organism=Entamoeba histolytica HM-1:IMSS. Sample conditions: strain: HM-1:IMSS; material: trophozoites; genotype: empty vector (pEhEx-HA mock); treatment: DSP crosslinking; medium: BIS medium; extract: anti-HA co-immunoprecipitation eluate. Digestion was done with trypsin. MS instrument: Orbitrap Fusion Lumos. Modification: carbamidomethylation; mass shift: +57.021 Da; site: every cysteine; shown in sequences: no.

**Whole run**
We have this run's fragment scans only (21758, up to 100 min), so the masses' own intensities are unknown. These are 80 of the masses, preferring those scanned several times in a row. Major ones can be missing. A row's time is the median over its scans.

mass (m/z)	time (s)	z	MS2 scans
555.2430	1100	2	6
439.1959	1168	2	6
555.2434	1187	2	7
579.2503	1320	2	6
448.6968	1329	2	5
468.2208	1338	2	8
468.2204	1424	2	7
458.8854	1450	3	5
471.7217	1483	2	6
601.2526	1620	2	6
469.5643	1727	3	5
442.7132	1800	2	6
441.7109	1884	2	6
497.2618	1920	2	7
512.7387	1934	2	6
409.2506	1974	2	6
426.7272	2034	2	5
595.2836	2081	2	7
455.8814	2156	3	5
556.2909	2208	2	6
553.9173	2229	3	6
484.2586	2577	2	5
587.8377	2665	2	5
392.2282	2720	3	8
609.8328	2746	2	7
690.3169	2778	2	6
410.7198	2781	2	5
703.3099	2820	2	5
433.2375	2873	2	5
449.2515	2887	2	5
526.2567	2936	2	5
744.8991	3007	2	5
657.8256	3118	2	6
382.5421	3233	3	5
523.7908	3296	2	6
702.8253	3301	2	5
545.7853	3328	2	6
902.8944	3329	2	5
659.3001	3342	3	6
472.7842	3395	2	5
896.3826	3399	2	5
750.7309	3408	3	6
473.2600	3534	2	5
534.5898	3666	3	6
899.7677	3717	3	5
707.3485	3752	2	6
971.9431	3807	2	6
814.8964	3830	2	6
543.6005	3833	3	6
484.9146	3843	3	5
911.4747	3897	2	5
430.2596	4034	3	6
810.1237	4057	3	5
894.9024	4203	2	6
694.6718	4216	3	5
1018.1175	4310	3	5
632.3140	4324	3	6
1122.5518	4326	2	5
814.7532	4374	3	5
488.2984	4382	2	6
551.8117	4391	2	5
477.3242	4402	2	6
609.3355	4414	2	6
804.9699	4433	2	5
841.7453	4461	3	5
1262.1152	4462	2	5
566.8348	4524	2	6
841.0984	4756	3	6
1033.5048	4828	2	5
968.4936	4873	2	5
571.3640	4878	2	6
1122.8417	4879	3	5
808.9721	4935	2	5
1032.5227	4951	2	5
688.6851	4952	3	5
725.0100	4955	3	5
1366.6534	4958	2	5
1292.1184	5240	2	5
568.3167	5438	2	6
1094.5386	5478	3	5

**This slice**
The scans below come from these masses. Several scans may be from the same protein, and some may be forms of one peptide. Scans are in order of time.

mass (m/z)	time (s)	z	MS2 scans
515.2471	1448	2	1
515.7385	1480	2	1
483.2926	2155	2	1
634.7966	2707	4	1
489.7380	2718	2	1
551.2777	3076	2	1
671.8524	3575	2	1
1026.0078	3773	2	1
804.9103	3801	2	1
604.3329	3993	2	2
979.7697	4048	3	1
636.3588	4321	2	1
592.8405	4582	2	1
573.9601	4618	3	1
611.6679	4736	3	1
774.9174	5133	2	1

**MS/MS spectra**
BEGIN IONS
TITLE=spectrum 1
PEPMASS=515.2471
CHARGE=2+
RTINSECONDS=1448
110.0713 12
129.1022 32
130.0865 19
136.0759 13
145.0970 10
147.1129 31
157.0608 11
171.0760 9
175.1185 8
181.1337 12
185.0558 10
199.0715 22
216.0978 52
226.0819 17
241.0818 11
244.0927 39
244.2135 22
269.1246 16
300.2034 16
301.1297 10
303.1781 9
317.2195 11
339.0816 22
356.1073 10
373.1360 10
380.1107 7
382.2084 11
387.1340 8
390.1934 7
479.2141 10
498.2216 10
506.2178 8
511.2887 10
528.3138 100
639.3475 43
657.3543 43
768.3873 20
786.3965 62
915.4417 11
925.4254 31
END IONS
Call: NEEEPNGIK [very high, 99%]
From: Ubiquitin carboxyl-terminal hydrolase (EHI_012290, C4LTM2)
Assigned peaks:
147.11 → y1+
317.22 → y3+
528.31 → y5+
657.35 → y6+
786.40 → y7+
915.44 → y8+
244.09 → b2+
373.14 → b3+
129.10 → y1-H2O+
130.09 → y1-NH3+
511.29 → y5-NH3+
639.35 → y6-H2O+
768.39 → y7-H2O+
226.08 → b2-H2O+
356.11 → b3-NH3+
216.10 → a2+
269.12 → int(PNG)
382.21 → int(PNGI)

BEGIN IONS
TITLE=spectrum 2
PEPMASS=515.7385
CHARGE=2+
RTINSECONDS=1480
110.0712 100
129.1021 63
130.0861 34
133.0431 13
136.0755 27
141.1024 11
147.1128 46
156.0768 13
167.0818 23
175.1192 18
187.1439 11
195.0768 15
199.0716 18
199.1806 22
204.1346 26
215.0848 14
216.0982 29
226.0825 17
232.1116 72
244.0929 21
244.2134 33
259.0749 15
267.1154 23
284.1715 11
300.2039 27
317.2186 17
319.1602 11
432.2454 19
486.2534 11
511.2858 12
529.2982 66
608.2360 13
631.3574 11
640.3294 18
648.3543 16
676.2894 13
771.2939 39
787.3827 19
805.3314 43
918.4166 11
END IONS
Compared with scan 1, the neutral mass is about 0.98 Da heavier. Shared peaks include that scan's b2+, y1+ and y3+. Shifted by that mass: scan 1's y5+ to 529.30, y7+ to 787.38.
Call: NEEEPN(deam)GIK [very high, 98%]
From: Ubiquitin carboxyl-terminal hydrolase (EHI_012290, C4LTM2)
Assigned peaks:
147.11 → y1+
317.22 → y3+
432.25 → y4+
529.30 → y5+
787.38 → y7+
244.09 → b2+
129.10 → y1-H2O+
130.09 → y1-NH3+
640.33 → y6-H2O+
226.08 → b2-H2O+
216.10 → a2+

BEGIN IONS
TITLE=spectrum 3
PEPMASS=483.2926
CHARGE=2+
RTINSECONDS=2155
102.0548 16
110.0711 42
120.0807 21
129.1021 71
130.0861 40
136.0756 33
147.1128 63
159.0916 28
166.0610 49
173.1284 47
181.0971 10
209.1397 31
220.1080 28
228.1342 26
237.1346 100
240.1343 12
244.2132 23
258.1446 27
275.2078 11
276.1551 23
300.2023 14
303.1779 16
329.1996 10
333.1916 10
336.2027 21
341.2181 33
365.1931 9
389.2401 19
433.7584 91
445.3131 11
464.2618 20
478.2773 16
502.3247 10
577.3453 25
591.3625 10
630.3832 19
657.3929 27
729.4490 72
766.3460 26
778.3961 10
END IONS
Call: VHVQIIEK [very high, 99%]
From: Ubiquitin carboxyl-terminal hydrolase (EHI_012290, C4LTM2)
Assigned peaks:
147.11 → y1+
276.16 → y2+
389.24 → y3+
502.32 → y4+
630.38 → y5+
729.45 → y6+
433.76 → y7++
237.13 → b2+
336.20 → b3+
464.26 → b4+
577.35 → b5+
129.10 → y1-H2O+
130.09 → y1-NH3+
258.14 → y2-H2O+
209.14 → a2+
228.13 → int(VQ)
341.22 → int(VQI)
365.19 → int(HVQ)
478.28 → int(HVQI)
102.05 → imm E
110.07 → imm H

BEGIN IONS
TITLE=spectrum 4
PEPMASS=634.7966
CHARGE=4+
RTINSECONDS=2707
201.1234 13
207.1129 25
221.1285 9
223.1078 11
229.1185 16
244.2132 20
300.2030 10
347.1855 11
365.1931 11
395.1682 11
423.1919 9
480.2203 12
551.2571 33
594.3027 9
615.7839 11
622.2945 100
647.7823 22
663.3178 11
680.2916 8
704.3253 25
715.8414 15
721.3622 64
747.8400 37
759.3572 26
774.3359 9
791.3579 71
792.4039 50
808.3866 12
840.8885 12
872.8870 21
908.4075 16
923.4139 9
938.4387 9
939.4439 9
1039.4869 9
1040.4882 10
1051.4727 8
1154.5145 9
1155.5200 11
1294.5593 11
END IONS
Call: NIHDAAVAYSSLNEQDKQEM(ox)EK [very high, 99%]
From: Ubiquitin carboxyl-terminal hydrolase (EHI_012290, C4LTM2)
Assigned peaks:
423.19 → y3+
680.29 → y5+
808.39 → y6+
923.41 → y7+
1051.47 → y8+
1294.56 → y10+
647.78 → y10++
704.33 → y11++
747.84 → y12++
791.36 → y13++
872.89 → y14++
908.41 → y15++
365.19 → b3+
480.22 → b4+
551.26 → b5+
622.29 → b6+
721.36 → b7+
792.40 → b8+
615.78 → y10-CH4SO++
715.84 → y12-CH4SO++
759.36 → y13-CH4SO++
840.89 → y14-CH4SO++
347.19 → b3-H2O+
938.44 → b9-NH3+
594.30 → a6+
201.12 → int(SL)
395.17 → int(HDAA)
939.44 → b9-NH3+ isotope

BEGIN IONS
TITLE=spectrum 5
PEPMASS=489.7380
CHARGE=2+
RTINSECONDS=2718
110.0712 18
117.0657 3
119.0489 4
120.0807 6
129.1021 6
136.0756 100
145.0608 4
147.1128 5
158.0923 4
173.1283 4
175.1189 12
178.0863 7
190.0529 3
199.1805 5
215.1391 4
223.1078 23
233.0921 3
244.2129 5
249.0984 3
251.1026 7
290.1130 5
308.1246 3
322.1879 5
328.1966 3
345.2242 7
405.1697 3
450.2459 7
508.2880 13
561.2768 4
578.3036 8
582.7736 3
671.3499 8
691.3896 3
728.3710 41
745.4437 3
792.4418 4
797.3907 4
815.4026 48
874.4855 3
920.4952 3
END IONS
Call: YSGYYGIR [very high, 99%]
From: Ubiquitin carboxyl-terminal hydrolase (EHI_012290, C4LTM2)
Assigned peaks:
175.12 → y1+
345.22 → y3+
508.29 → y4+
671.35 → y5+
728.37 → y6+
815.40 → y7+
251.10 → b2+
308.12 → b3+
158.09 → y1-NH3+
328.20 → y3-NH3+
797.39 → y7-H2O+
233.09 → b2-H2O+
290.11 → b3-H2O+
223.11 → a2+
117.07 → int(SG-CO)
145.06 → int(SG)
136.08 → imm Y

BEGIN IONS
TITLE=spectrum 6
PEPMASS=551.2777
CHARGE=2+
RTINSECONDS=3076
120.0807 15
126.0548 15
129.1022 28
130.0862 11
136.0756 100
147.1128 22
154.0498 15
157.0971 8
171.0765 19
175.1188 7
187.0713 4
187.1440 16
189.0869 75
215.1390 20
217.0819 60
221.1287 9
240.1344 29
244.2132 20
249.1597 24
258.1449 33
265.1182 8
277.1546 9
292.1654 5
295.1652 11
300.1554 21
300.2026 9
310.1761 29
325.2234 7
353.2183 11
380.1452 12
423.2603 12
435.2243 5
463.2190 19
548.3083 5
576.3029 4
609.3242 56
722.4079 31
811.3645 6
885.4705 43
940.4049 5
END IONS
Call: SEYIGEIYK [very high, 99%]
From: Ubiquitin carboxyl-terminal hydrolase (EHI_012290, C4LTM2)
Assigned peaks:
147.11 → y1+
310.18 → y2+
423.26 → y3+
609.32 → y5+
722.41 → y6+
885.47 → y7+
217.08 → b2+
380.15 → b3+
129.10 → y1-H2O+
130.09 → y1-NH3+
292.17 → y2-H2O+
189.09 → a2+
187.07 → int(GE)
249.16 → int(YI-CO)
277.15 → int(YI)
300.16 → int(IGE)
463.22 → int(EYIG)
136.08 → imm Y

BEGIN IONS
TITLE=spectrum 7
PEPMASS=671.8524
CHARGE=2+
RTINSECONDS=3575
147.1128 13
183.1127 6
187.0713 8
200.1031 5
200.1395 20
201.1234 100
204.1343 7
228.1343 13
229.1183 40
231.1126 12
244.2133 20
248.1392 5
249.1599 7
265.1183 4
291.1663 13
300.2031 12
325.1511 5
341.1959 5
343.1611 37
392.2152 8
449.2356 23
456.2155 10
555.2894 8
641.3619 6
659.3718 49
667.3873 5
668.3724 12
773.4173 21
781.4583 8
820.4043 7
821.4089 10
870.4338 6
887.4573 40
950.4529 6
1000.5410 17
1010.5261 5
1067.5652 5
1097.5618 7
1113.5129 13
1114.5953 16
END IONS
Call: DINLNNPLGTSGK [very high, 99%]
From: Ubiquitin carboxyl-terminal hydrolase (EHI_012290, C4LTM2)
Assigned peaks:
147.11 → y1+
204.13 → y2+
291.17 → y3+
392.22 → y4+
449.24 → y5+
659.37 → y7+
773.42 → y8+
887.46 → y9+
1000.54 → y10+
1114.60 → y11+
229.12 → b2+
343.16 → b3+
641.36 → y7-H2O+
870.43 → y9-NH3+
1097.56 → y11-NH3+
325.15 → b3-H2O+
201.12 → a2+
200.14 → int(IN-CO)
228.13 → int(IN)

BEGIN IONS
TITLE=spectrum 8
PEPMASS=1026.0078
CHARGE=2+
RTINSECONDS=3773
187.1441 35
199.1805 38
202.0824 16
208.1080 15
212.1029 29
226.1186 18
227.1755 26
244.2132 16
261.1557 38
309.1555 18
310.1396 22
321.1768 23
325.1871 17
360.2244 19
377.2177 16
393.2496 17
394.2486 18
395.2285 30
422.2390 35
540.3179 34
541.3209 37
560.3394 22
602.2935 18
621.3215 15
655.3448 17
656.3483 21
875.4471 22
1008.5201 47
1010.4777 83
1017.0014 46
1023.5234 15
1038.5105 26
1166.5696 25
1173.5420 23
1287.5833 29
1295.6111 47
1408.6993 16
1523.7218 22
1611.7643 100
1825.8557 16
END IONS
Call: QPTIPNINYPYESNVSSK [high, 90%]
From: Ubiquitin carboxyl-terminal hydrolase (EHI_012290, C4LTM2)
Assigned peaks:
321.18 → y3+
621.32 → y6+
1010.48 → y9+
1173.54 → y10+
1287.58 → y11+
1611.76 → y14+
226.12 → b2+
208.11 → b2-H2O+
309.16 → b3-H2O+
310.14 → b3-NH3+
422.24 → b4-H2O+
1023.52 → b9-H2O+
1017.00 → p-H2O++
325.19 → int(IPN)
602.29 → int(PNINY)

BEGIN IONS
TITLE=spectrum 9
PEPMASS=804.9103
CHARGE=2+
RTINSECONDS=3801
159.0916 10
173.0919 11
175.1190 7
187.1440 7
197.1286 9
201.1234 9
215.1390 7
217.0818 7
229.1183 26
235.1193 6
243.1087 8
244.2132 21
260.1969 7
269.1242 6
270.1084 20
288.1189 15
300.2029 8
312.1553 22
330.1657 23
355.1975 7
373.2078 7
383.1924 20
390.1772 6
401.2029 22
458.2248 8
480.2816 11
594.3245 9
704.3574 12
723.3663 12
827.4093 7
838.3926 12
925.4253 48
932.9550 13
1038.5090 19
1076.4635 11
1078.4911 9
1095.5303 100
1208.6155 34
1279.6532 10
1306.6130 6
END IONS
Call: IDTALGLSDENGYLK [very high, 99%]
From: Ubiquitin carboxyl-terminal hydrolase (EHI_012290, C4LTM2)
Assigned peaks:
260.20 → y2+
480.28 → y4+
594.32 → y5+
723.37 → y6+
838.39 → y7+
925.43 → y8+
1038.51 → y9+
1095.53 → y10+
1208.62 → y11+
1279.65 → y12+
229.12 → b2+
330.17 → b3+
401.20 → b4+
312.16 → b3-H2O+
383.19 → b4-H2O+
201.12 → a2+
373.21 → a4+
173.09 → int(TA)
217.08 → int(DT)
270.11 → int(DTA-H2O)
288.12 → int(DTA)

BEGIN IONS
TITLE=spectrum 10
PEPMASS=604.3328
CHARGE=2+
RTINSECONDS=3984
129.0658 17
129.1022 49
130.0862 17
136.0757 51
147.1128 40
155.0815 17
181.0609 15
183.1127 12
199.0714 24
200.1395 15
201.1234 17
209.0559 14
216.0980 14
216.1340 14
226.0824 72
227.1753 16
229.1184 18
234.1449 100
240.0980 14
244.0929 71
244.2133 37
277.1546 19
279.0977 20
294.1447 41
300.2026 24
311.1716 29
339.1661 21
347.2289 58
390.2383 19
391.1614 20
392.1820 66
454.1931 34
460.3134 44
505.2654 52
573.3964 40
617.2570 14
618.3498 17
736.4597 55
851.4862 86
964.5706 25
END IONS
Call: ENIDYLLISK [very high, 99%]
From: Ubiquitin carboxyl-terminal hydrolase (EHI_012290, C4LTM2)
Assigned peaks:
147.11 → y1+
234.14 → y2+
347.23 → y3+
460.31 → y4+
573.40 → y5+
736.46 → y6+
851.49 → y7+
964.57 → y8+
244.09 → b2+
129.10 → y1-H2O+
130.09 → y1-NH3+
216.13 → y2-H2O+
226.08 → b2-H2O+
339.17 → b3-H2O+
454.19 → b4-H2O+
617.26 → b5-H2O+
216.10 → a2+
183.11 → int(IS-H2O)
201.12 → int(IS)
227.18 → int(LL)
229.12 → int(ID)
277.15 → int(YL)
279.10 → int(DY)
390.24 → int(YLL)
392.18 → int(IDY)
505.27 → int(IDYL)
136.08 → imm Y

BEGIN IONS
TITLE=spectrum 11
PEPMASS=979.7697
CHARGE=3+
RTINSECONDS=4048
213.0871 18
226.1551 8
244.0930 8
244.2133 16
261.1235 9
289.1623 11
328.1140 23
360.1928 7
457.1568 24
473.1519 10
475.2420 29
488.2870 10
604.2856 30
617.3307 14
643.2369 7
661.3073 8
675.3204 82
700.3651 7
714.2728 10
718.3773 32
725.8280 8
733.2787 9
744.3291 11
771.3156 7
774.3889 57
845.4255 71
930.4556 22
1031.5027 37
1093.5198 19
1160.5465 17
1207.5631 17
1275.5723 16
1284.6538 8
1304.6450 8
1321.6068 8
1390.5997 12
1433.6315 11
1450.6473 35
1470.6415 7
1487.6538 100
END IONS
Call: KPYVETPDYNNEPDDEWAVAEWNR [very high, 99%]
From: Ubiquitin carboxyl-terminal hydrolase (EHI_012290, C4LTM2)
Assigned peaks:
289.16 → y2+
475.24 → y3+
604.29 → y4+
675.32 → y5+
774.39 → y6+
845.43 → y7+
1031.50 → y8+
1160.55 → y9+
1275.57 → y10+
1390.60 → y11+
1487.65 → y12+
744.33 → y12++
226.16 → b2+
488.29 → b4+
617.33 → b5+
718.38 → b6+
930.46 → b8+
1093.52 → b9+
1207.56 → b10+
1321.61 → b11+
661.31 → b11++
1450.65 → b12+
725.83 → b12++
700.37 → b6-H2O+
1433.63 → b12-NH3+
213.09 → int(PD)
244.09 → int(NE)
261.12 → int(PY)
328.11 → int(PDD)
360.19 → int(PYV)
457.16 → int(EPDD)
643.24 → int(PDDEW)
714.27 → int(PDDEWA)
733.28 → int(PDYNNE)

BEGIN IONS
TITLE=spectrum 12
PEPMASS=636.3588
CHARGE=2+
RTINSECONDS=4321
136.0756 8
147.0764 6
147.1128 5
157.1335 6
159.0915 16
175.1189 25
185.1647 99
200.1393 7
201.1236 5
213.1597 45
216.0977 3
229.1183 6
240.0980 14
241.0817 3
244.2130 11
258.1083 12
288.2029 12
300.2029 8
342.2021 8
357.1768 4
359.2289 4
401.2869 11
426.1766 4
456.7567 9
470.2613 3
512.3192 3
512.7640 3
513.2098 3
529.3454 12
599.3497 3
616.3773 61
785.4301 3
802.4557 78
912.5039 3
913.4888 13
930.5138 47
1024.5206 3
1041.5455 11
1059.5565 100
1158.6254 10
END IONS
Call: LVEQWSQLLR [very high, 99%]
From: Ubiquitin carboxyl-terminal hydrolase (EHI_012290, C4LTM2)
Assigned peaks:
175.12 → y1+
288.20 → y2+
401.29 → y3+
529.35 → y4+
616.38 → y5+
802.46 → y6+
930.51 → y7+
1059.56 → y8+
1158.63 → y9+
213.16 → b2+
342.20 → b3+
470.26 → b4+
512.32 → y4-NH3+
599.35 → y5-NH3+
785.43 → y6-NH3+
912.50 → y7-H2O+
913.49 → y7-NH3+
456.76 → y7-H2O++
1041.55 → y8-H2O+
185.16 → a2+
201.12 → int(VE-CO)
216.10 → int(SQ)
229.12 → int(VE)
240.10 → int(EQ-H2O)
258.11 → int(EQ)
357.18 → int(VEQ)
159.09 → imm W

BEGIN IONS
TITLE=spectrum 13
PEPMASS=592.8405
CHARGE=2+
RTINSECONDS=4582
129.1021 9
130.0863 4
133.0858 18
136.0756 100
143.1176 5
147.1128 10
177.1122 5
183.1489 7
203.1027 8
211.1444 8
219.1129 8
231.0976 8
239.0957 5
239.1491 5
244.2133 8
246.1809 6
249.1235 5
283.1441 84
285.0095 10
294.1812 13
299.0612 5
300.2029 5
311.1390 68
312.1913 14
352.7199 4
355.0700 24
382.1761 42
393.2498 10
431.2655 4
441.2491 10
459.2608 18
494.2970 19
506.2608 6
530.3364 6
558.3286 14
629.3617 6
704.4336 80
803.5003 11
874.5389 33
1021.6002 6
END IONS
Call: YFAVPITFVK [very high, 99%]
From: Ubiquitin carboxyl-terminal hydrolase (EHI_012290, C4LTM2)
Assigned peaks:
147.11 → y1+
246.18 → y2+
393.25 → y3+
494.30 → y4+
704.43 → y6+
352.72 → y6++
803.50 → y7+
874.54 → y8+
1021.60 → y9+
311.14 → b2+
382.18 → b3+
129.10 → y1-H2O+
130.09 → y1-NH3+
283.14 → a2+
183.15 → int(PI-CO)
211.14 → int(PI)
219.11 → int(FA)
249.12 → int(TF)
294.18 → int(PIT-H2O)
312.19 → int(PIT)
459.26 → int(PITF)
558.33 → int(PITFV)
136.08 → imm Y

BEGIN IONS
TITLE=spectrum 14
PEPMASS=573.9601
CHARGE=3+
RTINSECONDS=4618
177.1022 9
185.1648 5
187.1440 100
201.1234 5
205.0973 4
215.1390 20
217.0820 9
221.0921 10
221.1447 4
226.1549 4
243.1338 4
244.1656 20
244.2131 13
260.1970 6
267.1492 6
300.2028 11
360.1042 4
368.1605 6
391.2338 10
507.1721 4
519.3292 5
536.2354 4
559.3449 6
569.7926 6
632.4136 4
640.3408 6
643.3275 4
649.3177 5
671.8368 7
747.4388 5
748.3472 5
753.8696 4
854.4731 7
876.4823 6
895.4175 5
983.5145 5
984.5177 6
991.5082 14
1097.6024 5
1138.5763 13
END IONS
Call: TLYGFFDEDIKFPK [very high, 99%]
From: Ubiquitin carboxyl-terminal hydrolase (EHI_012290, C4LTM2)
Assigned peaks:
244.17 → y2+
391.23 → y3+
519.33 → y4+
632.41 → y5+
747.44 → y6+
876.48 → y7+
991.51 → y8+
1138.58 → y9+
569.79 → y9++
643.33 → y10++
671.84 → y11++
215.14 → b2+
226.15 → y2-H2O+
187.14 → a2+
177.10 → int(GF-CO)
205.10 → int(GF)
221.09 → int(YG)
360.10 → int(DED)
368.16 → int(YGF)
507.17 → int(FDED)
Likely also present: YDKELVESEVLETINEHLK, charge 4, m/z 572.80; its peaks: y2+ 260.20, b4+ 536.24, y5+ 640.34, b5+ 649.32, y7+ 854.47, y8+ 983.51

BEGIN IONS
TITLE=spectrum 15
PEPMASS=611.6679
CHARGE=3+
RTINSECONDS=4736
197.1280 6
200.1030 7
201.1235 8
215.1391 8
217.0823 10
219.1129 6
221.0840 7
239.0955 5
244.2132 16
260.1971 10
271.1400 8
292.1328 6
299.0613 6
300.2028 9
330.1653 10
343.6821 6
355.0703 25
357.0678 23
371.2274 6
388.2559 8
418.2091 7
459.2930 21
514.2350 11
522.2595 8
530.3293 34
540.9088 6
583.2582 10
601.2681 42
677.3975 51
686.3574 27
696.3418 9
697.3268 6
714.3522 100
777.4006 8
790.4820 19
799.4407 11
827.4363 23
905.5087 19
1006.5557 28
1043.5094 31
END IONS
Call: QRNDSIITDLFAAQLK [very high, 99%]
From: Ubiquitin carboxyl-terminal hydrolase (EHI_012290, C4LTM2)
Assigned peaks:
260.20 → y2+
388.26 → y3+
459.29 → y4+
530.33 → y5+
677.40 → y6+
790.48 → y7+
905.51 → y8+
1006.56 → y9+
514.24 → b4+
601.27 → b5+
714.35 → b6+
827.44 → b7+
1043.51 → b9+
522.26 → b9++
371.23 → y3-NH3+
583.26 → b5-H2O+
292.13 → b5-H2O++
696.34 → b6-H2O+
697.33 → b6-NH3+
686.36 → a6+
799.44 → a7+
197.13 → int(IT-H2O)
200.10 → int(AQ)
201.12 → int(SI)
215.14 → int(IT)
217.08 → int(TD)
219.11 → int(FA)
271.14 → int(AAQ)
330.17 → int(ITD)
418.21 → int(FAAQ)

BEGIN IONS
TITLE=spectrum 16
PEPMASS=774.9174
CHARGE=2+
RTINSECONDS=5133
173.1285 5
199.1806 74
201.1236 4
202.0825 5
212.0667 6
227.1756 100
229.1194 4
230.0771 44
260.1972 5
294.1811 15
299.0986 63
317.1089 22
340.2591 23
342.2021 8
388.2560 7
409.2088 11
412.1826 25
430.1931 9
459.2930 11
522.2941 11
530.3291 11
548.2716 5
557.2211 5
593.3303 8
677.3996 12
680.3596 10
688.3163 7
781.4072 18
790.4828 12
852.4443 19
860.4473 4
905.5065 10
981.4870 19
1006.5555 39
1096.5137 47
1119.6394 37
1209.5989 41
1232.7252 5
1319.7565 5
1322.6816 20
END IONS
Relative to scan 15, the neutral mass is about 284.16 Da lighter. Shared peaks include scan 15's y2+, y3+, y4+, y5+, y6+, y7+, y8+ and y9+. Shifted by that mass: that scan's b4+ to 230.08 (b2+ here), b5+ to 317.11 (b3+ here), b6+ to 430.19 (b4+ here).
Call: NDSIITDLFAAQLK [very high, 99%]
From: Ubiquitin carboxyl-terminal hydrolase (EHI_012290, C4LTM2)
Assigned peaks:
260.20 → y2+
388.26 → y3+
459.29 → y4+
530.33 → y5+
677.40 → y6+
790.48 → y7+
905.51 → y8+
1006.56 → y9+
1119.64 → y10+
1232.73 → y11+
1319.76 → y12+
230.08 → b2+
317.11 → b3+
430.19 → b4+
212.07 → b2-H2O+
299.10 → b3-H2O+
412.18 → b4-H2O+
202.08 → a2+
173.13 → int(SI-CO)
199.18 → int(II-CO)
201.12 → int(SI)
227.18 → int(II)
229.12 → int(DL)

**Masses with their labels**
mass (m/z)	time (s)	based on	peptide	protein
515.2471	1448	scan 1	NEEEPNGIK	Ubiquitin carboxyl-terminal hydrolase (C4LTM2)
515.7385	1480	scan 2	NEEEPN(deam)GIK	Ubiquitin carboxyl-terminal hydrolase (C4LTM2)
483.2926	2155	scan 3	VHVQIIEK	Ubiquitin carboxyl-terminal hydrolase (C4LTM2)
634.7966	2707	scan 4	NIHDAAVAYSSLNEQDKQEM(ox)EK	Ubiquitin carboxyl-terminal hydrolase (C4LTM2)
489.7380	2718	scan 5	YSGYYGIR	Ubiquitin carboxyl-terminal hydrolase (C4LTM2)
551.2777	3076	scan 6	SEYIGEIYK	Ubiquitin carboxyl-terminal hydrolase (C4LTM2)
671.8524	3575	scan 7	DINLNNPLGTSGK	Ubiquitin carboxyl-terminal hydrolase (C4LTM2)
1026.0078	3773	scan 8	QPTIPNINYPYESNVSSK	Ubiquitin carboxyl-terminal hydrolase (C4LTM2)
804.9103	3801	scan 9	IDTALGLSDENGYLK	Ubiquitin carboxyl-terminal hydrolase (C4LTM2)
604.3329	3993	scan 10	ENIDYLLISK	Ubiquitin carboxyl-terminal hydrolase (C4LTM2)
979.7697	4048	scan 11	KPYVETPDYNNEPDDEWAVAEWNR	Ubiquitin carboxyl-terminal hydrolase (C4LTM2)
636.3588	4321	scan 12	LVEQWSQLLR	Ubiquitin carboxyl-terminal hydrolase (C4LTM2)
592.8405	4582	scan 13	YFAVPITFVK	Ubiquitin carboxyl-terminal hydrolase (C4LTM2)
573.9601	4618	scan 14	TLYGFFDEDIKFPK	Ubiquitin carboxyl-terminal hydrolase (C4LTM2)
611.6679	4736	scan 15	QRNDSIITDLFAAQLK	Ubiquitin carboxyl-terminal hydrolase (C4LTM2)
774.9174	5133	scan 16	NDSIITDLFAAQLK	Ubiquitin carboxyl-terminal hydrolase (C4LTM2)

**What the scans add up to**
- Scans 1, 2, 3, 4, 5, 6, 7, 8, 9, 10, 11, 12, 13, 14, 15 and 16: 15 peptides of Ubiquitin carboxyl-terminal hydrolase (EHI_012290, C4LTM2). These scans cover residues 41-72, 79-93, 98-107, 115-128, 166-174, 230-272, 311-333, 387-410 and 413-428 of its 880 residues.